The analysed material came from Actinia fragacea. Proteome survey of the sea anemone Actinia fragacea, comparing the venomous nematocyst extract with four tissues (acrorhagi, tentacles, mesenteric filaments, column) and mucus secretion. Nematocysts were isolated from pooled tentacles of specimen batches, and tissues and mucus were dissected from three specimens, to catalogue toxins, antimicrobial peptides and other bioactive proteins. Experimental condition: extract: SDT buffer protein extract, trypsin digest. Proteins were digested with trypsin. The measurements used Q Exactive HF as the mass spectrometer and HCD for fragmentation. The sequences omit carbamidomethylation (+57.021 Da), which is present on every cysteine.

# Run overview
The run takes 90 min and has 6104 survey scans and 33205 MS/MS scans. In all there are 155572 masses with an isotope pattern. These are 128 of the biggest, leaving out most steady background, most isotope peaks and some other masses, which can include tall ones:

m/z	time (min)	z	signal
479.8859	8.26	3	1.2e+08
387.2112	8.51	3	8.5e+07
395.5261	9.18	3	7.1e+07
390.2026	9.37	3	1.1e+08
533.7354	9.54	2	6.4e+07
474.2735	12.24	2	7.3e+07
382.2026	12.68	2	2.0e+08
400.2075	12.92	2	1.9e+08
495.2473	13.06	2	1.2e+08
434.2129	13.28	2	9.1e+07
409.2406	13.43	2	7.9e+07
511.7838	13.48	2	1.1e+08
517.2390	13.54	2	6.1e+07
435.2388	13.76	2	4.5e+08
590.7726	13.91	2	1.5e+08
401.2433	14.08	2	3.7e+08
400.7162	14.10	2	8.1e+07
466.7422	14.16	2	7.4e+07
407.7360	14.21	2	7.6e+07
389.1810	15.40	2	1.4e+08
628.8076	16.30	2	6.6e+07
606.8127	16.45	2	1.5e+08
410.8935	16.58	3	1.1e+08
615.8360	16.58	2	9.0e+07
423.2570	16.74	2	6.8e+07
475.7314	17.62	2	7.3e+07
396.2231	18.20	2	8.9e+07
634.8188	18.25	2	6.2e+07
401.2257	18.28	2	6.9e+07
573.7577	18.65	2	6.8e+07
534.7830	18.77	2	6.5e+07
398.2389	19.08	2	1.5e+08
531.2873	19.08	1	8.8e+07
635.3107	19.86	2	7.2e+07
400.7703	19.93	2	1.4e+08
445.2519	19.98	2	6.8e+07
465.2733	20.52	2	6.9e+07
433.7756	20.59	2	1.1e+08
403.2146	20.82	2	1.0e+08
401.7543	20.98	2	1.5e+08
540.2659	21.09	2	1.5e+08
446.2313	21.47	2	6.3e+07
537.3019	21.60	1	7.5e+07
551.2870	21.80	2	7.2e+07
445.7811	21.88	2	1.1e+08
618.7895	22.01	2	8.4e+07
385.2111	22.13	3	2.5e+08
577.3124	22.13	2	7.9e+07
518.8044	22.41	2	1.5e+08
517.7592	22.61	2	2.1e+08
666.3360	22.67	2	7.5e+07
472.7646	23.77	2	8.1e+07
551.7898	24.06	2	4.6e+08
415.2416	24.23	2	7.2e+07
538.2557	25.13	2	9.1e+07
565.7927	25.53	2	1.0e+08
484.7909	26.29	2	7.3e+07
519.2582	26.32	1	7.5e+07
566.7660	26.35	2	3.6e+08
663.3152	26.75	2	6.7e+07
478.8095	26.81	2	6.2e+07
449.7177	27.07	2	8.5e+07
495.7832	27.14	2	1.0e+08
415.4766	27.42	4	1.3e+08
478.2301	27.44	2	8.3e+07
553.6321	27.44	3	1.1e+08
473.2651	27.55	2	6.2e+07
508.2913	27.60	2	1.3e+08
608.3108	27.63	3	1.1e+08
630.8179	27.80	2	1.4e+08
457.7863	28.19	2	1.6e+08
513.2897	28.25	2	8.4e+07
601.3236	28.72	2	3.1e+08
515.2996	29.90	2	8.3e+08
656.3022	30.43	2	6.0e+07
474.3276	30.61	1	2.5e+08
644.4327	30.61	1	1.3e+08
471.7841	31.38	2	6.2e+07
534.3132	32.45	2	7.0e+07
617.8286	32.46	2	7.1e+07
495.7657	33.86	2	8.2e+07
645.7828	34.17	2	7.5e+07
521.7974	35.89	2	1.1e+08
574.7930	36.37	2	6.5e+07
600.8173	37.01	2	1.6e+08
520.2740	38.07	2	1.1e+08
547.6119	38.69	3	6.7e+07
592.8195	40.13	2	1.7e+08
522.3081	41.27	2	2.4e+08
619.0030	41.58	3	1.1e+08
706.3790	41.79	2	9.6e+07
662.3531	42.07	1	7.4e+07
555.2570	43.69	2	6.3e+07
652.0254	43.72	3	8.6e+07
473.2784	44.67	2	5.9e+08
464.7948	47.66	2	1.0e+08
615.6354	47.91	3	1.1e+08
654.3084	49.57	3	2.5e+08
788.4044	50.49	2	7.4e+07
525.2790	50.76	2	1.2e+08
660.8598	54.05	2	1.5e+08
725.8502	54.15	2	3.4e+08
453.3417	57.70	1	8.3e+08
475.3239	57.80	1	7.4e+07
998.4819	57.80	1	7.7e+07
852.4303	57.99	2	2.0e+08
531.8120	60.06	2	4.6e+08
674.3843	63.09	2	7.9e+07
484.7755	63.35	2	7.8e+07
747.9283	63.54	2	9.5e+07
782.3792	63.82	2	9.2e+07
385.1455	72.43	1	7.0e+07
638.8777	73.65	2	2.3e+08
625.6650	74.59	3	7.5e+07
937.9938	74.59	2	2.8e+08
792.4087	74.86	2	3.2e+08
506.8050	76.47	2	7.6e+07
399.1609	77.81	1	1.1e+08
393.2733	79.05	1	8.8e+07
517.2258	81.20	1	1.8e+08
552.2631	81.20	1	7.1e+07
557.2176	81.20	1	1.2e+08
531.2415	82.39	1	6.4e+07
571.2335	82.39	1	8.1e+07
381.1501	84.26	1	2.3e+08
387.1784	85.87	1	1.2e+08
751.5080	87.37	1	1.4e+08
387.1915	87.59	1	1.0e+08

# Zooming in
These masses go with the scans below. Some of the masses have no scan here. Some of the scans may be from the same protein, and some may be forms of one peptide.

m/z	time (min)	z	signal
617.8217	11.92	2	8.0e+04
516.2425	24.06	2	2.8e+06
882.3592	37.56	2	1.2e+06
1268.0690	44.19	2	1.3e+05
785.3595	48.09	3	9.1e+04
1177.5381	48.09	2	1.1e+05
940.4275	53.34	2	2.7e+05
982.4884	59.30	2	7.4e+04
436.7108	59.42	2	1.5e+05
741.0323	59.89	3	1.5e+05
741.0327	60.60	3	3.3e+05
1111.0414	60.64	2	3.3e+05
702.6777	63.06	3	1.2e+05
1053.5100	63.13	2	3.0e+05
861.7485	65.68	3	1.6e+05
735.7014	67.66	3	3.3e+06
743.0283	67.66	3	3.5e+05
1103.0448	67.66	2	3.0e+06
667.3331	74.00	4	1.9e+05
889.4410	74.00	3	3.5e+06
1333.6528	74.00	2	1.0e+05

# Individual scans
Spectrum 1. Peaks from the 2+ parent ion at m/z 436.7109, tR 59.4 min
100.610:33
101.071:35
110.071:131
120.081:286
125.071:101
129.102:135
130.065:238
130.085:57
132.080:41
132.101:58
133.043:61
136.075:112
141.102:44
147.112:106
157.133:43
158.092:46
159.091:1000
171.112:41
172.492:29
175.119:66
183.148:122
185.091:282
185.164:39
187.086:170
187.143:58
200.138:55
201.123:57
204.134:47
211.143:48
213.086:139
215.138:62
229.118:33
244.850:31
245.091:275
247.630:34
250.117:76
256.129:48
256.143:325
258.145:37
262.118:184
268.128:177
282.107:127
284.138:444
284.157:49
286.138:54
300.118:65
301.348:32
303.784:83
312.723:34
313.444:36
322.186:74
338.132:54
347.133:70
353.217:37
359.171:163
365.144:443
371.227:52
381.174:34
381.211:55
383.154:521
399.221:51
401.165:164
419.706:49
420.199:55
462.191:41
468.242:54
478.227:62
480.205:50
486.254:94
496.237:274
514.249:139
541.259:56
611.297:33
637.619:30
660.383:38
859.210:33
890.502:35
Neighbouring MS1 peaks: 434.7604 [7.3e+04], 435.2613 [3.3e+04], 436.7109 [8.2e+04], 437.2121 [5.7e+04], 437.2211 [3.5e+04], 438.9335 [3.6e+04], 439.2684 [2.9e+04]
Explained peaks:
m/z 262.118: y2 +WG
m/z 359.171: y3 +P
m/z 213.086: b2 +DP
m/z 300.118: b3 +S
m/z 401.165: b4 +T
m/z 514.249: b5 +I
m/z 611.297: b6 +P
m/z 282.107: b3-H2O
m/z 383.154: b4-H2O
m/z 496.237: b5-H2O
m/z 185.091: a2
m/z 486.254: a5
m/z 268.128: int(PST-H2O)
m/z 286.138: int(PST)
m/z 399.221: int(PSTI)
m/z 159.091: imm(W)
Proposed sequence: DPSTIPWG (98%)

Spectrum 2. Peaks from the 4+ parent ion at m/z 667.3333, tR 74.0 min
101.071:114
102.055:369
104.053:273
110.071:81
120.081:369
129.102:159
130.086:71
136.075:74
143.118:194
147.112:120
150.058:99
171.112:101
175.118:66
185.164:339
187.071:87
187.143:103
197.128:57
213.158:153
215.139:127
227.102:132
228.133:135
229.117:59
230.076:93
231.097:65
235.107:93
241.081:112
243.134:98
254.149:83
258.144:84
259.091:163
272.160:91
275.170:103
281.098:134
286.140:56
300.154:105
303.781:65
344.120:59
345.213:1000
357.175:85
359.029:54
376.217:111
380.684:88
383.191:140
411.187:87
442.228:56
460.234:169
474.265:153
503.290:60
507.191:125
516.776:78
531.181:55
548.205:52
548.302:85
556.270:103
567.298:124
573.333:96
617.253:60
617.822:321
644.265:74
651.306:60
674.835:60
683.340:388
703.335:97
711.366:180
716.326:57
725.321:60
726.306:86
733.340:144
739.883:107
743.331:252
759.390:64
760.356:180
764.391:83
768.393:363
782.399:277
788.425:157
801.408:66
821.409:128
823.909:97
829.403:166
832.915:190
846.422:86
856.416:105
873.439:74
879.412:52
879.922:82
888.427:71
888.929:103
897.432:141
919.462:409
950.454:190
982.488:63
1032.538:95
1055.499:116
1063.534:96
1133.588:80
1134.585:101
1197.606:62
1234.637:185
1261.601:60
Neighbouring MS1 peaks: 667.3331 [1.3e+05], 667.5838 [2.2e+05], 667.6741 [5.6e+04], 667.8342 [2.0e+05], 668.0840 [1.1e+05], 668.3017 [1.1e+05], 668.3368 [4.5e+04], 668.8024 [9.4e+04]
Explained peaks:
m/z 147.112: y1 +K
m/z 275.170: y2 +Q
m/z 376.217: y3 +T
m/z 548.302: y5 +TA
m/z 711.366: y6 +Y
m/z 782.399: y7 +A
m/z 919.462: y8 +H
m/z 460.234: y8²⁺
m/z 1032.538: y9 +I
m/z 516.776: y9²⁺
m/z 1133.588: y10 +T
m/z 567.298: y10²⁺
m/z 1234.637: y11 +T
m/z 617.822: y11²⁺
m/z 683.340: y12²⁺ +M
m/z 739.883: y13²⁺ +L
m/z 768.393: y14²⁺ +G
m/z 832.915: y15²⁺ +E
m/z 897.432: y16²⁺ +E
m/z 982.488: y18²⁺ +GI
m/z 856.416: y23³⁺
m/z 213.158: b2 +VI
m/z 442.228: b4 +ND
m/z 556.270: b5 +N
m/z 703.335: b6 +F
m/z 760.356: b7 +G
m/z 873.439: b8 +I
m/z 129.102: y1-H2O
m/z 130.086: y1-NH3
m/z 258.144: y2-NH3
m/z 764.391: y7-H2O
m/z 383.191: y7-NH3²⁺
m/z 674.835: y12-NH3²⁺
m/z 759.390: y14-H2O²⁺
m/z 823.909: y15-H2O²⁺
m/z 888.427: y16-H2O²⁺
m/z 888.929: y16-NH3²⁺
m/z 743.331: b7-NH3
m/z 185.164: a2
m/z 143.118: int(GI-CO)
m/z 171.112: int(GI)
m/z 187.071: int(EG)
m/z 187.143: int(TI-CO)
m/z 197.128: int(TI-H2O)
m/z 215.139: int(TI)
m/z 228.133: int(IN)
m/z 230.076: int(ND)
m/z 231.097: int(EE-CO)
m/z 235.107: int(AY)
m/z 241.081: int(EE-H2O)
m/z 243.134: int(IE)
m/z 259.091: int(EE)
m/z 300.154: int(GIE)
m/z 344.120: int(NDN)
m/z 101.071: imm(Q)
m/z 102.055: imm(E)
m/z 104.053: imm(M)
m/z 110.071: imm(H)
m/z 120.081: imm(F)
m/z 136.075: imm(Y)
m/z 1134.585: y10 isotope
Proposed sequence: VINDNFGIEEGLMTTIHAYTATQK (99%)
Likely interfering peptide: ASILEGLAEEFR [z=2] - y1 175.118, b3 272.160, y5 651.306, y7 821.409, y8 950.454, y9 1063.534

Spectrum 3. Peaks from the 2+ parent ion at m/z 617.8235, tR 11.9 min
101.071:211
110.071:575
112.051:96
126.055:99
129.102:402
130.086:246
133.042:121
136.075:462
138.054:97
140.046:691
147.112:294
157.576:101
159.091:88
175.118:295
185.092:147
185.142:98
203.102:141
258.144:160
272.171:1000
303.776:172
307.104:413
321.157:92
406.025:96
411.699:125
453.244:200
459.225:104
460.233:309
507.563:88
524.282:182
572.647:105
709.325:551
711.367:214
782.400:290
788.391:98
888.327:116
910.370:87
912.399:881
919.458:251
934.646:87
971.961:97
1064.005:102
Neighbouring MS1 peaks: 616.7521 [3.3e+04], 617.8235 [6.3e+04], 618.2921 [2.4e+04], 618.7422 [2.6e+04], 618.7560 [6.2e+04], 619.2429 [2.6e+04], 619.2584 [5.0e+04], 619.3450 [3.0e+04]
Against scan 2, this peptide measures about 1431.67 Da lighter. The peaks in common include scan 2's y1, y6, y7, y8 and y8²⁺.
Explained peaks:
m/z 147.112: y1 +K
m/z 711.367: y6
m/z 782.400: y7 +A
m/z 919.458: y8 +H
m/z 460.233: y8²⁺
m/z 203.102: b2 +TT
m/z 453.244: b4 +IH
m/z 524.282: b5 +A
m/z 788.391: b7 +YT
m/z 129.102: y1-H2O
m/z 130.086: y1-NH3
m/z 258.144: y2-NH3
m/z 185.092: b2-H2O
m/z 101.071: imm(Q)
m/z 110.071: imm(H)
m/z 136.075: imm(Y)
Proposed sequence: TTIHAYTATQK (99%)

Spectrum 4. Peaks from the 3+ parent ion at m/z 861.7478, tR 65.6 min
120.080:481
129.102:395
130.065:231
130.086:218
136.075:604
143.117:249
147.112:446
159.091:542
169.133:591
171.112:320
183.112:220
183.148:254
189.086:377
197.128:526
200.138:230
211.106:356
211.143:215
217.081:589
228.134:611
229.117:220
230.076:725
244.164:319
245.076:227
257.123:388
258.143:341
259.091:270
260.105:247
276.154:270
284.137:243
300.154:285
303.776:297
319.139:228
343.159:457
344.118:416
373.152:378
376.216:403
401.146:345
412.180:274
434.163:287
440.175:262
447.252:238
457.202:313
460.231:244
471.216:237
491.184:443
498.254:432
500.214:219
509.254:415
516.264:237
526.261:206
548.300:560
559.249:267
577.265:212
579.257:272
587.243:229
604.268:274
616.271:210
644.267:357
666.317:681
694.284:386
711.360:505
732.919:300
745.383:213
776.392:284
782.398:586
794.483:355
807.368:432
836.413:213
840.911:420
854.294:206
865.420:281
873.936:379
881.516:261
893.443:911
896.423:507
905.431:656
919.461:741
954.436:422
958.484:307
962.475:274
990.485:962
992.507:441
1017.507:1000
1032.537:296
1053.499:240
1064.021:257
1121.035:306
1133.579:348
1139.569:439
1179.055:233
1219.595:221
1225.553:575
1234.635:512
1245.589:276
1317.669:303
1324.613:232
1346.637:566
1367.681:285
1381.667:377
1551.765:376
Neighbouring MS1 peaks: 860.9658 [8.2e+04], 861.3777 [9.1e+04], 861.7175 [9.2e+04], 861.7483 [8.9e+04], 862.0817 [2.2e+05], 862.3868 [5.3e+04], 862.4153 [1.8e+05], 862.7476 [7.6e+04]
Against scan 2, this peptide measures about 83.08 Da lighter. Shared peaks include that scan's y5, y6, y7, y8, y8²⁺, y9, y10 and y11.
Explained peaks:
m/z 147.112: y1 +K
m/z 376.216: y3 +TQ
m/z 447.252: y4 +A
m/z 548.300: y5 +T
m/z 711.360: y6 +Y
m/z 782.398: y7 +A
m/z 919.461: y8 +H
m/z 460.231: y8²⁺
m/z 1032.537: y9 +I
m/z 1133.579: y10 +T
m/z 1234.635: y11 +T
m/z 1381.667: y12 +M[+15.9949]
m/z 1551.765: y14 +GL
m/z 776.392: y14²⁺
m/z 840.911: y15²⁺ +E
m/z 905.431: y16²⁺ +E
m/z 990.485: y18²⁺ +GI
m/z 1064.021: y19²⁺ +F
m/z 1121.035: y20²⁺ +N
m/z 228.134: b2 +IN
m/z 343.159: b3 +D
m/z 457.202: b4 +N
m/z 604.268: b5 +F
m/z 129.102: y1-H2O
m/z 130.086: y1-NH3
m/z 258.143: y2-NH3
m/z 1317.669: y12-CH4SO
m/z 896.423: y16-H2O²⁺
m/z 958.484: y18-CH4SO²⁺
m/z 211.106: b2-NH3
m/z 440.175: b4-NH3
m/z 587.243: b5-NH3
m/z 644.267: b6-NH3
m/z 200.138: a2
m/z 300.154: int(GIE)
m/z 319.139: int(NFG)
m/z 344.118: int(NDN)
m/z 434.163: int(DNFG)
m/z 491.184: int(NDNF)
m/z 120.080: imm(F)
m/z 136.075: imm(Y)
Proposed sequence: INDNFGIEEGLM[+15.9949]TTIHAYTATQK (99%)

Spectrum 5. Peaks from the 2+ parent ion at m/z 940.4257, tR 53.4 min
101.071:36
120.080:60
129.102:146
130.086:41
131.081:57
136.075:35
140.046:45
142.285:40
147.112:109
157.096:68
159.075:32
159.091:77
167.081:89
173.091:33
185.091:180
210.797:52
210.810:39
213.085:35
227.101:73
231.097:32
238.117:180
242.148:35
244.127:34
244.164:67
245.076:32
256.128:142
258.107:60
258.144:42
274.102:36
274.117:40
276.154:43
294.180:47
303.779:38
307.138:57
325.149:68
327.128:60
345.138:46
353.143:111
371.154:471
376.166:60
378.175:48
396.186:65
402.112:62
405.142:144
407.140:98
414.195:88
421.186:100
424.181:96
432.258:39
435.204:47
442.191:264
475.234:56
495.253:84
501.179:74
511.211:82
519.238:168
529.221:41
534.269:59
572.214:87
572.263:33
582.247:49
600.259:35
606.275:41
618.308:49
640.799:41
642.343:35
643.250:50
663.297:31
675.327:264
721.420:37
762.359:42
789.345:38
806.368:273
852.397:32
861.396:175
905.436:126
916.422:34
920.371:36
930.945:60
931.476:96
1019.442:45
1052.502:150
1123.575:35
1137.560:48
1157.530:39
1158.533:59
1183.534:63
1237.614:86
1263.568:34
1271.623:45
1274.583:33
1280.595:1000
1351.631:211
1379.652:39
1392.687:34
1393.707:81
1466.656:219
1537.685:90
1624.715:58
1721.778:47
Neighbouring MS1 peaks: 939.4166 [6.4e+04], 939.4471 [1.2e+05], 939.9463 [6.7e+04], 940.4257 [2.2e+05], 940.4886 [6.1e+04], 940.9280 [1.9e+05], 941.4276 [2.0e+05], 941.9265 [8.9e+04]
Explained peaks:
m/z 147.112: y1 +K
m/z 276.154: y2 +E
m/z 519.238: y4 +NE
m/z 618.308: y5 +V
m/z 675.327: y6 +G
m/z 806.368: y7 +M
m/z 905.436: y8 +V
m/z 1052.502: y9 +F
m/z 1183.534: y10 +M
m/z 1280.595: y11 +P
m/z 640.799: y11²⁺
m/z 1351.631: y12 +A
m/z 1466.656: y13 +D
m/z 1537.685: y14 +A
m/z 1624.715: y15 +S
m/z 1721.778: y16 +P
m/z 861.396: y16²⁺
m/z 159.075: b2 +SA
m/z 256.128: b3 +P
m/z 414.195: b5 +SA
m/z 529.221: b6 +D
m/z 600.259: b7 +A
m/z 129.102: y1-H2O
m/z 130.086: y1-NH3
m/z 258.144: y2-H2O
m/z 789.345: y7-NH3
m/z 1263.568: y11-NH3
m/z 238.117: b3-H2O
m/z 325.149: b4-H2O
m/z 396.186: b5-H2O
m/z 511.211: b6-H2O
m/z 582.247: b7-H2O
m/z 131.081: a2
m/z 572.263: a7
m/z 157.096: int(GV)
m/z 167.081: int(PS-H2O)
m/z 185.091: int(PS)
m/z 258.107: int(ADA)
m/z 274.102: int(SAD)
m/z 345.138: int(SADA)
m/z 371.154: int(PSAD)
m/z 376.166: int(PMF)
m/z 435.204: int(FVMG)
m/z 442.191: int(PSADA)
m/z 475.234: int(PMFV)
m/z 606.275: int(PMFVM)
m/z 663.297: int(PMFVMG)
m/z 120.080: imm(F)
Proposed sequence: SAPSADAPMFVMGVNEEK (99%)

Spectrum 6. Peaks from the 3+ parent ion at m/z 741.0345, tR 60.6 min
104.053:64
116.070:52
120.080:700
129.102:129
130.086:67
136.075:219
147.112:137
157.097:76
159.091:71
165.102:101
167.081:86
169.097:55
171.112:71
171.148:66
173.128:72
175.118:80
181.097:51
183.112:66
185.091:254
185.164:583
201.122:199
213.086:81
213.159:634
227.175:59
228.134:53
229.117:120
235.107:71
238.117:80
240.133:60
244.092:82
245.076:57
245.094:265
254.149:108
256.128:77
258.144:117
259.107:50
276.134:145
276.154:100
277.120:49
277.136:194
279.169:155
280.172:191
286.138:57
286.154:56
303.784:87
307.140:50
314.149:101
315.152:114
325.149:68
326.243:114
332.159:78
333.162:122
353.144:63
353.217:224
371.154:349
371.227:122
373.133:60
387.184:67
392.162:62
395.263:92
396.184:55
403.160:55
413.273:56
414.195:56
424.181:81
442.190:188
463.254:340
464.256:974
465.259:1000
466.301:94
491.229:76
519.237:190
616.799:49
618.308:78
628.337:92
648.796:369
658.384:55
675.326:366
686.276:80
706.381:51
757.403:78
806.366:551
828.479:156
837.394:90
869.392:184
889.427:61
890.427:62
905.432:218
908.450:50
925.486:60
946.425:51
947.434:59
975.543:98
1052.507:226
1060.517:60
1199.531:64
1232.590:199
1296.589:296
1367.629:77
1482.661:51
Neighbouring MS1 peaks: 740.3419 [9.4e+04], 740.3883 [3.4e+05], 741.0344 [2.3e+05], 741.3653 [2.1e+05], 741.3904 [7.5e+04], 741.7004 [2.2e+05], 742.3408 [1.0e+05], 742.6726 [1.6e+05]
Compared with scan 5, this peptide measures about 341.24 Da heavier. Shared peaks include that scan's y1, y2, y4, y5, y6, y7, y8 and y9.
Explained peaks:
m/z 147.112: y1 +K
m/z 276.154: y2 +E
m/z 519.237: y4 +NE
m/z 618.308: y5 +V
m/z 675.326: y6 +G
m/z 806.366: y7 +M
m/z 905.432: y8 +V
m/z 1052.507: y9 +F
m/z 1199.531: y10 +M[+15.9949]
m/z 1296.589: y11 +P
m/z 648.796: y11²⁺
m/z 1367.629: y12 +A
m/z 1482.661: y13 +D
m/z 869.392: y16²⁺ +PSA
m/z 213.159: b2 +VI
m/z 326.243: b3 +I
m/z 413.273: b4 +S
m/z 925.486: b10
m/z 129.102: y1-H2O
m/z 130.086: y1-NH3
m/z 258.144: y2-H2O
m/z 387.184: y3-H2O
m/z 1232.590: y11-CH4SO
m/z 616.799: y11-CH4SO²⁺
m/z 837.394: y16-CH4SO²⁺
m/z 395.263: b4-H2O
m/z 466.301: b5-H2O
m/z 185.164: a2
m/z 238.117: int(SAP-H2O)
m/z 256.128: int(SAP)
m/z 371.154: int(PSAD)
m/z 373.133: int(NEE)
m/z 392.162: int(PM[+15.9949]F)
m/z 442.190: int(PSADA)
m/z 491.229: int(PM[+15.9949]FV)
m/z 104.053: imm(M)
m/z 120.080: imm(F)
Proposed sequence: VIISAPSADAPM[+15.9949]FVMGVNEEK (99%)

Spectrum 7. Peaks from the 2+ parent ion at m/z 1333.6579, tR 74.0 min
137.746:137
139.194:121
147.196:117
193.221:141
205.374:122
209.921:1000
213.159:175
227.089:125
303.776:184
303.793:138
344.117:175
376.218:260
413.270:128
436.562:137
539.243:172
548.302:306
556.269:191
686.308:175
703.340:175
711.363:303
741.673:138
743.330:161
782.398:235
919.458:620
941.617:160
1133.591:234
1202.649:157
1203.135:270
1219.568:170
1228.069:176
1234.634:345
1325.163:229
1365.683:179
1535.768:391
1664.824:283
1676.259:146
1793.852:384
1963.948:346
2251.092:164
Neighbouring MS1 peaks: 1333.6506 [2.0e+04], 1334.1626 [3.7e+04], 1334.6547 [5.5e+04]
The same neutral mass as scan 2, at another charge and at about the same time. Recurring here: scan 2's b6, y3, y5, y6, y7, y8, y10 and y11.
Explained peaks:
m/z 376.218: y3 +TQK
m/z 548.302: y5 +TA
m/z 711.363: y6 +Y
m/z 782.398: y7 +A
m/z 919.458: y8 +H
m/z 1133.591: y10 +TI
m/z 1234.634: y11 +T
m/z 1365.683: y12 +M
m/z 1535.768: y14 +GL
m/z 1664.824: y15 +E
m/z 1793.852: y16 +E
m/z 1963.948: y18 +GI
m/z 213.159: b2 +VI
m/z 556.269: b5 +NDN
m/z 703.340: b6 +F
m/z 539.243: b5-NH3
m/z 686.308: b6-NH3
m/z 743.330: b7-NH3
m/z 344.117: int(NDN)
Proposed sequence: VINDNFGIEEGLMTTIHAYTATQK (99%)

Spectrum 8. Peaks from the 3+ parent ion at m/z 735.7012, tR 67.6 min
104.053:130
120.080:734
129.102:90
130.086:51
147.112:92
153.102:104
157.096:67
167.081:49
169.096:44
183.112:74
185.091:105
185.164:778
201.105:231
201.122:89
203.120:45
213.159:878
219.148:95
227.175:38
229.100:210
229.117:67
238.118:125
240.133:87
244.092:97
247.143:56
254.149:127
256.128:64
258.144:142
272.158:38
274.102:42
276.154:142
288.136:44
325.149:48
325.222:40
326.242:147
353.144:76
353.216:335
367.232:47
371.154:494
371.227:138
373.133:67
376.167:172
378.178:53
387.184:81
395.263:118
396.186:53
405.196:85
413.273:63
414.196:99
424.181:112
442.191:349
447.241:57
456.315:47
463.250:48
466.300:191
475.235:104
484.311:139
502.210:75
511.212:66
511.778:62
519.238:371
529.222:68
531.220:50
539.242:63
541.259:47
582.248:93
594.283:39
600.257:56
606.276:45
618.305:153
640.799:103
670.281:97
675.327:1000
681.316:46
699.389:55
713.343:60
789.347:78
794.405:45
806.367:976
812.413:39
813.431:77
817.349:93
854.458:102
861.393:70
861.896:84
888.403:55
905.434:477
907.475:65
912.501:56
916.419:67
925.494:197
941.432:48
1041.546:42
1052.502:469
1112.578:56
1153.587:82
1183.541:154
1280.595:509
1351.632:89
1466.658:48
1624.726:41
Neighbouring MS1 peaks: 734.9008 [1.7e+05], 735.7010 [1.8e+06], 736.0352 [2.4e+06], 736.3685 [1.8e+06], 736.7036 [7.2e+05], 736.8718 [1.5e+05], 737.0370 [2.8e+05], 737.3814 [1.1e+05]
Compared with scan 6, this peptide measures about 16.00 Da lighter. Recurring here: scan 6's y1, y2, y4, y5, y6, y7, y8 and y9. Shifted by that mass, divided by the ion's charge: that scan's y10 to 1183.541, y11 to 1280.595, y11²⁺ to 640.799, y12 to 1351.632, y13 to 1466.658.
Explained peaks:
m/z 147.112: y1 +K
m/z 276.154: y2 +E
m/z 405.196: y3 +E
m/z 519.238: y4 +N
m/z 618.305: y5 +V
m/z 675.327: y6 +G
m/z 806.367: y7 +M
m/z 905.434: y8 +V
m/z 1052.502: y9 +F
m/z 1183.541: y10 +M
m/z 1280.595: y11 +P
m/z 640.799: y11²⁺
m/z 1351.632: y12 +A
m/z 1466.658: y13 +D
m/z 1624.726: y15 +SA
m/z 861.393: y16²⁺ +P
m/z 213.159: b2 +VI
m/z 326.242: b3 +I
m/z 413.273: b4 +S
m/z 484.311: b5 +A
m/z 854.458: b9
m/z 925.494: b10 +A
m/z 1153.587: b12 +PM
m/z 129.102: y1-H2O
m/z 130.086: y1-NH3
m/z 258.144: y2-H2O
m/z 387.184: y3-H2O
m/z 502.210: y4-NH3
m/z 789.347: y7-NH3
m/z 888.403: y8-NH3
m/z 395.263: b4-H2O
m/z 466.300: b5-H2O
m/z 907.475: b10-H2O
m/z 185.164: a2
m/z 456.315: a5
m/z 157.096: int(GV)
m/z 167.081: int(PS-H2O)
m/z 169.096: int(AP)
m/z 183.112: int(IS-H2O)
m/z 185.091: int(PS)
m/z 201.105: int(PM-CO)
m/z 201.122: int(IS)
m/z 219.148: int(FV-CO)
m/z 227.175: int(II)
m/z 229.100: int(PM)
m/z 238.118: int(SAP-H2O)
m/z 244.092: int(NE)
m/z 247.143: int(FV)
m/z 254.149: int(ISA-H2O)
m/z 256.128: int(SAP)
m/z 272.158: int(ISA)
m/z 274.102: int(SAD)
m/z 288.136: int(VMG)
m/z 371.154: int(PSAD)
m/z 373.133: int(NEE)
m/z 376.167: int(PMF)
m/z 442.191: int(PSADA)
m/z 475.235: int(PMFV)
m/z 539.242: int(PSADAP)
m/z 606.276: int(PMFVM)
m/z 104.053: imm(M)
m/z 120.080: imm(F)
m/z 861.896: y16²⁺ isotope
Proposed sequence: VIISAPSADAPMFVMGVNEEK (99%)

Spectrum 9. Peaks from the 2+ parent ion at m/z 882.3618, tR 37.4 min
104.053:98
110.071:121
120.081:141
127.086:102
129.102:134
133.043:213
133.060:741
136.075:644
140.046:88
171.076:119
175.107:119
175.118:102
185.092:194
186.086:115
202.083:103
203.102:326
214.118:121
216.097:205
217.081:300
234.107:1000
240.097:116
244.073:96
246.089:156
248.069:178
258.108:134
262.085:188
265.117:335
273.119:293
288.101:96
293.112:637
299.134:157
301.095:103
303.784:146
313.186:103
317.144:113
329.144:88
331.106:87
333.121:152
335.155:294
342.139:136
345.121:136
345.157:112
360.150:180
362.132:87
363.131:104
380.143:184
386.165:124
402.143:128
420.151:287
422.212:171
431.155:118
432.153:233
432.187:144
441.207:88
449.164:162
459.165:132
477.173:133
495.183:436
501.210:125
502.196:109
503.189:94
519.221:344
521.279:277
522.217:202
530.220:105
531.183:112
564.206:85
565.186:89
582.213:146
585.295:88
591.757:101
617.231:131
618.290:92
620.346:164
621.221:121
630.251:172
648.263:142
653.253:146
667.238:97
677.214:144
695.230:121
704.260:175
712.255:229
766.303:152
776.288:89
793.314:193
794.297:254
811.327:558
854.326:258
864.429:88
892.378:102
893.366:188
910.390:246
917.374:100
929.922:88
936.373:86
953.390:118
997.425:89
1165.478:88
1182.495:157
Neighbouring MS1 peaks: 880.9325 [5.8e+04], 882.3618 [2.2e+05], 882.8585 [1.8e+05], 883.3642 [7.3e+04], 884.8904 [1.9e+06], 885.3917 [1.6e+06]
Explained peaks:
m/z 133.060: y1 +N
m/z 234.107: y2 +T
m/z 335.155: y3 +T
m/z 495.183: y4 +C
m/z 582.213: y5 +S
m/z 653.253: y6 +A
m/z 854.326: y8 +SN
m/z 953.390: y9 +V
m/z 293.112: b2 +YE
m/z 380.143: b3 +S
m/z 712.255: b6 +SMN
m/z 811.327: b7 +V
m/z 910.390: b8 +V
m/z 997.425: b9 +S
m/z 1182.495: b11 +NA
m/z 216.097: y2-H2O
m/z 217.081: y2-NH3
m/z 317.144: y3-H2O
m/z 477.173: y4-H2O
m/z 564.206: y5-H2O
m/z 565.186: y5-NH3
m/z 936.373: y9-NH3
m/z 362.132: b3-H2O
m/z 449.164: b4-H2O
m/z 695.230: b6-NH3
m/z 793.314: b7-H2O
m/z 794.297: b7-NH3
m/z 892.378: b8-H2O
m/z 893.366: b8-NH3
m/z 1165.478: b11-NH3
m/z 265.117: a2
m/z 175.107: int(TT-CO)
m/z 185.092: int(TT-H2O)
m/z 186.086: int(NA)
m/z 202.083: int(SN)
m/z 203.102: int(TT)
m/z 214.118: int(NV)
m/z 244.073: int(CT-H2O)
m/z 246.089: int(MN)
m/z 248.069: int(SC)
m/z 262.085: int(CT)
m/z 273.119: int(SNA)
m/z 313.186: int(NVV)
m/z 333.121: int(SMN)
m/z 345.121: int(CTT-H2O)
m/z 345.157: int(MNV)
m/z 360.150: int(SNAS)
m/z 363.131: int(CTT)
m/z 420.151: int(SSMN)
m/z 432.187: int(SMNV)
m/z 104.053: imm(M)
m/z 133.043: imm(C(cam))
m/z 136.075: imm(Y)
Proposed sequence: YESSMNVVSNASCTTN (99%)

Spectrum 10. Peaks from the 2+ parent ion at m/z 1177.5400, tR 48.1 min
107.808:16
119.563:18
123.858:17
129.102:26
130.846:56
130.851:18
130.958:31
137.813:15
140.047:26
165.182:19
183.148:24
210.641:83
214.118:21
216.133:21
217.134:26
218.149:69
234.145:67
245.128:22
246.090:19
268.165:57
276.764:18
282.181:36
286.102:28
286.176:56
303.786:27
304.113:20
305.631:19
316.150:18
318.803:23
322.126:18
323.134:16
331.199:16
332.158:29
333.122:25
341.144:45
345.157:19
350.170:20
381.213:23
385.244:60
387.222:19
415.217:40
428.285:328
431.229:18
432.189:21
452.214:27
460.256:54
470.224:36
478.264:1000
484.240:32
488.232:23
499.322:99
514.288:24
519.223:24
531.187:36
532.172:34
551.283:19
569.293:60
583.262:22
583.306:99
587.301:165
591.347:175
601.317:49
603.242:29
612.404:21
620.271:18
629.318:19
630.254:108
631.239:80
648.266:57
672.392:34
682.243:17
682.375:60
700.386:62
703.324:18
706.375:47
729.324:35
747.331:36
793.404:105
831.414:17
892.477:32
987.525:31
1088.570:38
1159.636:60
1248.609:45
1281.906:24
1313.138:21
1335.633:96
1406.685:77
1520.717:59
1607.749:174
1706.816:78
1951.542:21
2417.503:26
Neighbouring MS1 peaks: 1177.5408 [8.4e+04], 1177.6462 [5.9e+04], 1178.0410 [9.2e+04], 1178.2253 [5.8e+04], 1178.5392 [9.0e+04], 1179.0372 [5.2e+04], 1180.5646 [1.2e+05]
Explained peaks:
m/z 218.149: y2 +AK
m/z 428.285: y4 +PI
m/z 499.322: y5 +A
m/z 612.404: y6 +L
m/z 987.525: y9 +TNC
m/z 1088.570: y10 +T
m/z 1248.609: y11 +C
m/z 1335.633: y12 +S
m/z 1406.685: y13 +A
m/z 1520.717: y14 +N
m/z 1607.749: y15 +S
m/z 1706.816: y16 +V
m/z 304.113: b3 +ESS
m/z 648.266: b6 +MNV
m/z 747.331: b7 +V
m/z 129.102: y1-H2O
m/z 286.102: b3-H2O
m/z 531.187: b5-H2O
m/z 532.172: b5-NH3
m/z 630.254: b6-H2O
m/z 631.239: b6-NH3
m/z 729.324: b7-H2O
m/z 620.271: a6
m/z 268.165: int(VVS-H2O)
m/z 282.181: int(LAP)
m/z 286.176: int(VVS)
m/z 333.122: int(SMN)
m/z 345.157: int(MNV)
m/z 432.189: int(SMNV)
Proposed sequence: ESSMNVVSNASCTTNCLAPIAK (99%)

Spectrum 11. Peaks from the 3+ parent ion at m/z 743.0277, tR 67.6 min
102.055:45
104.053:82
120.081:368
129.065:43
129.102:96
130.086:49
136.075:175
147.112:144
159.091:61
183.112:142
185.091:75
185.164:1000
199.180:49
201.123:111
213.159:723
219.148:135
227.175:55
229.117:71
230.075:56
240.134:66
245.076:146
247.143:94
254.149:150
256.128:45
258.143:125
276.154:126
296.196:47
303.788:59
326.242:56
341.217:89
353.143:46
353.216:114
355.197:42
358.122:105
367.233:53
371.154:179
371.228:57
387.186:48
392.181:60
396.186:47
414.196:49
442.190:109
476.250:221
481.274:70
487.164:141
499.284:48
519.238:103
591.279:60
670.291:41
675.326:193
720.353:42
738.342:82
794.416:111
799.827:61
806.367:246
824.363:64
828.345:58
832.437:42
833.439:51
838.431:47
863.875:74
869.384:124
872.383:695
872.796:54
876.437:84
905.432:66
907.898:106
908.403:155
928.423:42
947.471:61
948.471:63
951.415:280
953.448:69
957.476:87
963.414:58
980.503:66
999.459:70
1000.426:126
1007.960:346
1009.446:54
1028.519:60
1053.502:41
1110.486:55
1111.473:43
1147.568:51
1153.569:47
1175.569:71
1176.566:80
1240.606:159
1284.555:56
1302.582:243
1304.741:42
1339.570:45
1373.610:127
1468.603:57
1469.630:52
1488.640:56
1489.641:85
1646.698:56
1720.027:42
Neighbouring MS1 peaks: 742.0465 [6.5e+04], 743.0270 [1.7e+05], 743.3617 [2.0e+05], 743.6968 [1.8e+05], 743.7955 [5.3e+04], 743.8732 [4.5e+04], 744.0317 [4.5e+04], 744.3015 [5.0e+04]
Compared with scan 8, the neutral mass is about 21.98 Da heavier. Shared peaks include that scan's b2, b3, y1, y2, y4, y6, y7 and y8. Moved by the same mass: that scan's b9 to 876.437, b10 to 947.471, b12 to 1175.569, y13 to 1488.640, y15 to 1646.698.
Explained peaks:
m/z 147.112: y1 +K
m/z 276.154: y2 +E
m/z 519.238: y4 +NE
m/z 675.326: y6 +GV
m/z 806.367: y7 +M
m/z 905.432: y8 +V
m/z 1488.640: y13
m/z 1646.698: y15 +SA
m/z 872.383: y16²⁺ +P
m/z 907.898: y17²⁺ +A
m/z 951.415: y18²⁺ +S
m/z 1007.960: y19²⁺ +I
m/z 213.159: b2 +VI
m/z 326.242: b3 +I
m/z 876.437: b9
m/z 947.471: b10 +A
m/z 1175.569: b12 +PM
m/z 129.102: y1-H2O
m/z 130.086: y1-NH3
m/z 258.143: y2-H2O
m/z 387.186: y3-H2O
m/z 863.875: y16-NH3²⁺
m/z 185.164: a2
m/z 1147.568: a12
m/z 183.112: int(IS-H2O)
m/z 185.091: int(PS)
m/z 199.180: int(II-CO)
m/z 201.123: int(IS)
m/z 219.148: int(FV-CO)
m/z 227.175: int(II)
m/z 247.143: int(FV)
m/z 256.128: int(SAP)
m/z 102.055: imm(E)
m/z 104.053: imm(M)
m/z 120.081: imm(F)
m/z 908.403: y17²⁺ isotope
m/z 948.471: b10 isotope
m/z 1176.566: b12 isotope
m/z 1489.641: y13 isotope
Proposed sequence: VIISAPSADAPMFVMGVNEEK and a sodium ion in place of a proton (+21.982 Da), position not fixed by the fragments (90%)

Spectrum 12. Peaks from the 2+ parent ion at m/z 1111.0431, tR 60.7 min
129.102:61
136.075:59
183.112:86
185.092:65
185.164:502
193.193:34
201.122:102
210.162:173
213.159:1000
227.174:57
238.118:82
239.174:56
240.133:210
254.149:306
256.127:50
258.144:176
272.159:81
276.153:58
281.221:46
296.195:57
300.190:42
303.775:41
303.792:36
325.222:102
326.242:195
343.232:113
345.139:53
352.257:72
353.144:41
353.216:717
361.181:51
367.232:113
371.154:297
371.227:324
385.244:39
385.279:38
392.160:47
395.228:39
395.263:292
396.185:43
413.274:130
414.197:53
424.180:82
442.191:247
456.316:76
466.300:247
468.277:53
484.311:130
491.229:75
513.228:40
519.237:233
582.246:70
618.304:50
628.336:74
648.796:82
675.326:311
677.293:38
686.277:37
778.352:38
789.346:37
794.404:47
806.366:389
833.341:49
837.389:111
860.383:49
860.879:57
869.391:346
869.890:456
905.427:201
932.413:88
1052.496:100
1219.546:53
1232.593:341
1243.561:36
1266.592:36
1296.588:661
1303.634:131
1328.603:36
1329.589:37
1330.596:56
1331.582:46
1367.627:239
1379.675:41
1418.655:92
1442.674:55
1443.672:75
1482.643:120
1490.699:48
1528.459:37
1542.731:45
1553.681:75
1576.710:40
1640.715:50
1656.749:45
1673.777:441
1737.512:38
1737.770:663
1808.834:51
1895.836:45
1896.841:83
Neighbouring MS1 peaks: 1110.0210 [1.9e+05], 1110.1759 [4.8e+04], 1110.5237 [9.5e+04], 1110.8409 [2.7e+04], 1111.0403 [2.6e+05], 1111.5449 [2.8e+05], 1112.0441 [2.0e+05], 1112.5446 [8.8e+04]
The same neutral mass as scan 6, in a different charge state and at about the same time. Shared peaks include that scan's y7, y8, y9, y11, y11²⁺, y12, y13 and y16²⁺.
Explained peaks:
m/z 276.153: y2 +EK
m/z 519.237: y4 +NE
m/z 618.304: y5 +V
m/z 675.326: y6 +G
m/z 806.366: y7 +M
m/z 905.427: y8 +V
m/z 1052.496: y9 +F
m/z 1296.588: y11 +PM[+15.9949]
m/z 648.796: y11²⁺
m/z 1367.627: y12 +A
m/z 1482.643: y13 +D
m/z 1553.681: y14 +A
m/z 1640.715: y15 +S
m/z 1737.770: y16 +P
m/z 869.391: y16²⁺
m/z 1895.836: y18 +SA
m/z 213.159: b2 +VI
m/z 326.242: b3 +I
m/z 413.274: b4 +S
m/z 484.311: b5 +A
m/z 129.102: y1-H2O
m/z 258.144: y2-H2O
m/z 789.346: y7-NH3
m/z 1232.593: y11-CH4SO
m/z 1303.634: y12-CH4SO
m/z 1418.655: y13-CH4SO
m/z 1673.777: y16-CH4SO
m/z 837.389: y16-CH4SO²⁺
m/z 860.383: y16-H2O²⁺
m/z 860.879: y16-NH3²⁺
m/z 395.263: b4-H2O
m/z 466.300: b5-H2O
m/z 185.164: a2
m/z 385.279: a4
m/z 456.316: a5
m/z 183.112: int(IS-H2O)
m/z 185.092: int(PS)
m/z 201.122: int(IS)
m/z 227.174: int(II)
m/z 238.118: int(SAP-H2O)
m/z 254.149: int(ISA-H2O)
m/z 256.127: int(SAP)
m/z 272.159: int(ISA)
m/z 345.139: int(SADA)
m/z 371.154: int(PSAD)
m/z 385.244: int(IISA)
m/z 392.160: int(PM[+15.9949]F)
m/z 442.191: int(PSADA)
m/z 491.229: int(PM[+15.9949]FV)
m/z 869.890: y16²⁺ isotope
m/z 1896.841: y18 isotope
Proposed sequence: VIISAPSADAPM[+15.9949]FVMGVNEEK (99%)

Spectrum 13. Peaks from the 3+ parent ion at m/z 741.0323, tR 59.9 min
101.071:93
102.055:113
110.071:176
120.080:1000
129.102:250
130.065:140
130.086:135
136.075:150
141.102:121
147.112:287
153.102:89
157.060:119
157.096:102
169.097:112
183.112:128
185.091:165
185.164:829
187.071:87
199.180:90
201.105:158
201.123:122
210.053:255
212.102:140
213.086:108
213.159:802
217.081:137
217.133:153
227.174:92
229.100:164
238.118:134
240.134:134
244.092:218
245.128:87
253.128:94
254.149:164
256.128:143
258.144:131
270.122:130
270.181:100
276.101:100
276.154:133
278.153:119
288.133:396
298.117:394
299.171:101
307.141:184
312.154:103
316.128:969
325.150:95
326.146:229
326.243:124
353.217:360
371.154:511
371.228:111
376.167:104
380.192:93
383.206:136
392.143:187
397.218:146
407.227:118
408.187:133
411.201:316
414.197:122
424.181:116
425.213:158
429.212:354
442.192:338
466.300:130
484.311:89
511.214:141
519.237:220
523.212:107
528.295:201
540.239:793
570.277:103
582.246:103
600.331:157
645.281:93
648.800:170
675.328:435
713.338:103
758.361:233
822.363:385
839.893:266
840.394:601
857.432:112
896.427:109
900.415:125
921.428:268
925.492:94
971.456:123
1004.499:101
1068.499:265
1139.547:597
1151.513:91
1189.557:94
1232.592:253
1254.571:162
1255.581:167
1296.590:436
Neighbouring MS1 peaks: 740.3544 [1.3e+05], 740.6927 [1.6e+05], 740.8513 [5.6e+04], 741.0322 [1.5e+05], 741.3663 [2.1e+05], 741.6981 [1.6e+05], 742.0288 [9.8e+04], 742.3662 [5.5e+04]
Same neutral mass as scan 12, in a different charge state. A modification may sit on another residue here, which would move the fragments between the two sites. The peaks in common include that scan's b2, b3, b5, y2, y4, y6, y11 and y11²⁺.
Explained peaks:
m/z 147.112: y1 +K
m/z 276.154: y2 +E
m/z 519.237: y4 +NE
m/z 675.328: y6 +GV
m/z 822.363: y7 +M[+15.9949]
m/z 921.428: y8 +V
m/z 1068.499: y9 +F
m/z 1296.590: y11 +PM
m/z 648.800: y11²⁺
m/z 213.159: b2 +VI
m/z 326.243: b3 +I
m/z 484.311: b5 +SA
m/z 925.492: b10
m/z 129.102: y1-H2O
m/z 130.086: y1-NH3
m/z 258.144: y2-H2O
m/z 758.361: y7-CH4SO
m/z 857.432: y8-CH4SO
m/z 1004.499: y9-CH4SO
m/z 1232.592: y11-CH4SO
m/z 466.300: b5-H2O
m/z 185.164: a2
m/z 238.118: int(SAP-H2O)
m/z 256.128: int(SAP)
m/z 371.154: int(PSAD)
m/z 376.167: int(PMF)
m/z 442.192: int(PSADA)
m/z 102.055: imm(E)
m/z 120.080: imm(F)
Proposed sequence: VIISAPSADAPMFVM[+15.9949]GVNEEK (99%)

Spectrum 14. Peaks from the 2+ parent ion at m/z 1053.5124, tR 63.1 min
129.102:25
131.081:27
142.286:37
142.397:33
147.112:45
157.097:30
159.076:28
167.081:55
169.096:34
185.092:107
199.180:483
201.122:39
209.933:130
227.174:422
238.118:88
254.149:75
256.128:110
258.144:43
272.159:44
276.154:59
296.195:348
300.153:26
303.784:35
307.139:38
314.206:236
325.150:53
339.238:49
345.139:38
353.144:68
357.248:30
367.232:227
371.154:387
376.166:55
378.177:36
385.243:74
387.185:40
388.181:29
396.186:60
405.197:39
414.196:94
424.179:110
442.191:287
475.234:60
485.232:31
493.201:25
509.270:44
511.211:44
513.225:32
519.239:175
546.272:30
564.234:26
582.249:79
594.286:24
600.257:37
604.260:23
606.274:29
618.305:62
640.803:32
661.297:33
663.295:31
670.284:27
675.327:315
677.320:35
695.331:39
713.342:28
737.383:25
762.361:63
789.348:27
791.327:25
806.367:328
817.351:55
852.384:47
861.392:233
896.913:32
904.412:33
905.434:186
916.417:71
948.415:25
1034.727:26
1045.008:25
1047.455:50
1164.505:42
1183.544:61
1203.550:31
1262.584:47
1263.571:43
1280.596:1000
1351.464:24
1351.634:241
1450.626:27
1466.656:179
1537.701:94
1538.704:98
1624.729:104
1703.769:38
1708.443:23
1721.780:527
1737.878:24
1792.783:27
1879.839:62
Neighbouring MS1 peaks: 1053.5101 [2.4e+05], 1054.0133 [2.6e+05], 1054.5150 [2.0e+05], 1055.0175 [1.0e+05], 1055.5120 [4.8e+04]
Compared with scan 8, this peptide measures about 99.07 Da lighter. The peaks in common include that scan's y8, y10, y11, y11²⁺, y12, y13, y15 and y16²⁺. Shifted by that mass: that scan's b3 to 227.174 (b2 here), b4 to 314.206 (b3 here), b5 to 385.243 (b4 here).
Explained peaks:
m/z 147.112: y1 +K
m/z 276.154: y2 +E
m/z 405.197: y3 +E
m/z 519.239: y4 +N
m/z 618.305: y5 +V
m/z 675.327: y6 +G
m/z 806.367: y7 +M
m/z 905.434: y8 +V
m/z 1183.544: y10 +MF
m/z 1280.596: y11 +P
m/z 640.803: y11²⁺
m/z 1351.634: y12 +A
m/z 1466.656: y13 +D
m/z 1537.701: y14 +A
m/z 1624.729: y15 +S
m/z 1721.780: y16 +P
m/z 861.392: y16²⁺
m/z 896.913: y17²⁺ +A
m/z 1879.839: y18 +S
m/z 227.174: b2 +II
m/z 314.206: b3 +S
m/z 385.243: b4 +A
m/z 129.102: y1-H2O
m/z 258.144: y2-H2O
m/z 387.185: y3-H2O
m/z 789.348: y7-NH3
m/z 1262.584: y11-H2O
m/z 1263.571: y11-NH3
m/z 1703.769: y16-H2O
m/z 852.384: y16-H2O²⁺
m/z 296.195: b3-H2O
m/z 367.232: b4-H2O
m/z 737.383: b8-H2O
m/z 199.180: a2
m/z 357.248: a4
m/z 131.081: int(SA-CO)
m/z 157.097: int(GV)
m/z 159.076: int(SA)
m/z 167.081: int(PS-H2O)
m/z 169.096: int(AP)
m/z 185.092: int(PS)
m/z 201.122: int(IS)
m/z 238.118: int(SAP-H2O)
m/z 254.149: int(ISA-H2O)
m/z 256.128: int(SAP)
m/z 272.159: int(ISA)
m/z 345.139: int(SADA)
m/z 371.154: int(PSAD)
m/z 376.166: int(PMF)
m/z 442.191: int(PSADA)
m/z 475.234: int(PMFV)
m/z 606.274: int(PMFVM)
m/z 663.295: int(PMFVMG)
m/z 1538.704: y14 isotope
Proposed sequence: IISAPSADAPMFVMGVNEEK (99%)

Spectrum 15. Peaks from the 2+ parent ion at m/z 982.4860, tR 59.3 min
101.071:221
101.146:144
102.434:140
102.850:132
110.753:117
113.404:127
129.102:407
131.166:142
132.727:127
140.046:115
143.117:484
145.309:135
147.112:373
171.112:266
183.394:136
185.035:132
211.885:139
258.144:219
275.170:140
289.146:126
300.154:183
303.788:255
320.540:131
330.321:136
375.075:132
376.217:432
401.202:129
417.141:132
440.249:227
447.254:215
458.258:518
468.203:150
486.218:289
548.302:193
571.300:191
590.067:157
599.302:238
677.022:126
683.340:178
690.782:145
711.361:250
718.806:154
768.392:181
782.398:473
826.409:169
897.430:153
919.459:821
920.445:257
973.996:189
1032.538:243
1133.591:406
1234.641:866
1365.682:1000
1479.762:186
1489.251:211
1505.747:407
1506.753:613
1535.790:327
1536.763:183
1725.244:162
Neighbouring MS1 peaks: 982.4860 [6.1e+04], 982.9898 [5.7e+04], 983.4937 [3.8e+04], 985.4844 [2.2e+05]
Relative to scan 7, this peptide measures about 702.34 Da lighter. Recurring here: scan 7's y5, y6, y7, y8, y10, y11, y12 and y14.
Explained peaks:
m/z 147.112: y1 +K
m/z 275.170: y2 +Q
m/z 376.217: y3 +T
m/z 447.254: y4 +A
m/z 548.302: y5 +T
m/z 711.361: y6 +Y
m/z 782.398: y7 +A
m/z 919.459: y8 +H
m/z 1032.538: y9 +I
m/z 1133.591: y10 +T
m/z 1234.641: y11 +T
m/z 1365.682: y12 +M
m/z 683.340: y12²⁺
m/z 1535.790: y14 +GL
m/z 768.392: y14²⁺
m/z 897.430: y16²⁺ +EE
m/z 171.112: b2 +GI
m/z 300.154: b3 +E
m/z 486.218: b5 +EG
m/z 599.302: b6 +L
m/z 129.102: y1-H2O
m/z 258.144: y2-NH3
m/z 468.203: b5-H2O
m/z 143.117: a2
m/z 101.071: imm(Q)
Proposed sequence: GIEEGLMTTIHAYTATQK (99%)

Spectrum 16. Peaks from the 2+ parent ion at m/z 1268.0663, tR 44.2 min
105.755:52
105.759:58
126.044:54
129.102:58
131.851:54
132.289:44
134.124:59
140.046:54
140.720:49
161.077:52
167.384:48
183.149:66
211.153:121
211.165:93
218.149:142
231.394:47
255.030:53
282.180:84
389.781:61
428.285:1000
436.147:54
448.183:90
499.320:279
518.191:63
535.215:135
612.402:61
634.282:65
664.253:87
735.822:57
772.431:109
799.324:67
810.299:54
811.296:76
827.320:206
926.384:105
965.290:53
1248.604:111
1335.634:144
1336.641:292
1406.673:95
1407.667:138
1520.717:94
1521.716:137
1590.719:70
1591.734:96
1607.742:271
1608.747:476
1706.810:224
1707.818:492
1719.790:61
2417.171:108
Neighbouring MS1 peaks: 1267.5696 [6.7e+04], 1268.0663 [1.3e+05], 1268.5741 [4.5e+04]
Explained peaks:
m/z 218.149: y2 +AK
m/z 428.285: y4 +PI
m/z 499.320: y5 +A
m/z 612.402: y6 +L
m/z 772.431: y7 +C
m/z 1248.604: y11
m/z 1335.634: y12 +S
m/z 1406.673: y13 +A
m/z 1520.717: y14 +N
m/z 1607.742: y15 +S
m/z 1706.810: y16 +V
m/z 827.320: b7
m/z 926.384: b8 +V
m/z 129.102: y1-H2O
m/z 1590.719: y15-NH3
m/z 664.253: b6-CH4SO
m/z 810.299: b7-NH3
m/z 799.324: a7
m/z 282.180: int(LAP)
m/z 436.147: int(SSM[+15.9949]N)
m/z 448.183: int(SM[+15.9949]NV)
m/z 811.296: b7-NH3 isotope
m/z 1336.641: y12 isotope
m/z 1407.667: y13 isotope
m/z 1521.716: y14 isotope
m/z 1591.734: y15-NH3 isotope
m/z 1608.747: y15 isotope
m/z 1707.818: y16 isotope
Proposed sequence: YESSM[+15.9949]NVVSNASCTTNCLAPIAK selected as M+2 (95%)

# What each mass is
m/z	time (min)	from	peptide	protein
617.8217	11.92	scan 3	TTIHAYTATQK	Glyceraldehyde-3-phosphate dehydrogenase (A0A6P8I9T7)
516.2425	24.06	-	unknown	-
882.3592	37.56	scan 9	YESSMNVVSNASCTTN	Glyceraldehyde-3-phosphate dehydrogenase (A0A6P8I9T7)
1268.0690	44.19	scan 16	YESSM[+15.9949]NVVSNASCTTNCLAPIAK selected as M+2	Glyceraldehyde-3-phosphate dehydrogenase (A0A6P8I9T7)
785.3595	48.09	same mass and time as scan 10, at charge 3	ESSMNVVSNASCTTNCLAPIAK	Glyceraldehyde-3-phosphate dehydrogenase (A0A6P8I9T7)
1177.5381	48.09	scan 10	ESSMNVVSNASCTTNCLAPIAK	Glyceraldehyde-3-phosphate dehydrogenase (A0A6P8I9T7)
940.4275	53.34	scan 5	SAPSADAPMFVMGVNEEK	Glyceraldehyde-3-phosphate dehydrogenase (A0A6P8I9T7)
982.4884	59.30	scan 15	GIEEGLMTTIHAYTATQK	Glyceraldehyde-3-phosphate dehydrogenase (A0A6P8I9T7)
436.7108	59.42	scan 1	DPSTIPWG	Glyceraldehyde-3-phosphate dehydrogenase (A0A6P8I9T7)
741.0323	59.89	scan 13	VIISAPSADAPMFVM[+15.9949]GVNEEK	Glyceraldehyde-3-phosphate dehydrogenase (A0A6P8I9T7)
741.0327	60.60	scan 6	VIISAPSADAPM[+15.9949]FVMGVNEEK	Glyceraldehyde-3-phosphate dehydrogenase (A0A6P8I9T7)
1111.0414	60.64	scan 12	VIISAPSADAPM[+15.9949]FVMGVNEEK	Glyceraldehyde-3-phosphate dehydrogenase (A0A6P8I9T7)
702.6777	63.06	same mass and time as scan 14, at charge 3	IISAPSADAPMFVMGVNEEK	Glyceraldehyde-3-phosphate dehydrogenase (A0A6P8I9T7)
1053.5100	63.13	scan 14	IISAPSADAPMFVMGVNEEK	Glyceraldehyde-3-phosphate dehydrogenase (A0A6P8I9T7)
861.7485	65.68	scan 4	INDNFGIEEGLM[+15.9949]TTIHAYTATQK	Glyceraldehyde-3-phosphate dehydrogenase (A0A6P8I9T7)
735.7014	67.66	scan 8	VIISAPSADAPMFVMGVNEEK	Glyceraldehyde-3-phosphate dehydrogenase (A0A6P8I9T7)
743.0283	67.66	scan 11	VIISAPSADAPMFVMGVNEEK plus a sodium ion in place of a proton (+21.982 Da), site not determined	Glyceraldehyde-3-phosphate dehydrogenase (A0A6P8I9T7)
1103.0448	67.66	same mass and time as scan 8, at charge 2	VIISAPSADAPMFVMGVNEEK	Glyceraldehyde-3-phosphate dehydrogenase (A0A6P8I9T7)
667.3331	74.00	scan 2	VINDNFGIEEGLMTTIHAYTATQK	Glyceraldehyde-3-phosphate dehydrogenase (A0A6P8I9T7)
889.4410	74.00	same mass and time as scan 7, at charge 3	VINDNFGIEEGLMTTIHAYTATQK	Glyceraldehyde-3-phosphate dehydrogenase (A0A6P8I9T7)
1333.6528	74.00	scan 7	VINDNFGIEEGLMTTIHAYTATQK	Glyceraldehyde-3-phosphate dehydrogenase (A0A6P8I9T7)

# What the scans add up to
- Scans 1, 2, 3, 4, 5, 6, 7, 8, 9, 10, 11, 12, 13, 14, 15 and 16: 11 peptides of Glyceraldehyde-3-phosphate dehydrogenase (LOC116300146, A0A6P8I9T7, Actinia tenebrosa). These scans cover residues 80-87 and 118-185 of its 335 residues.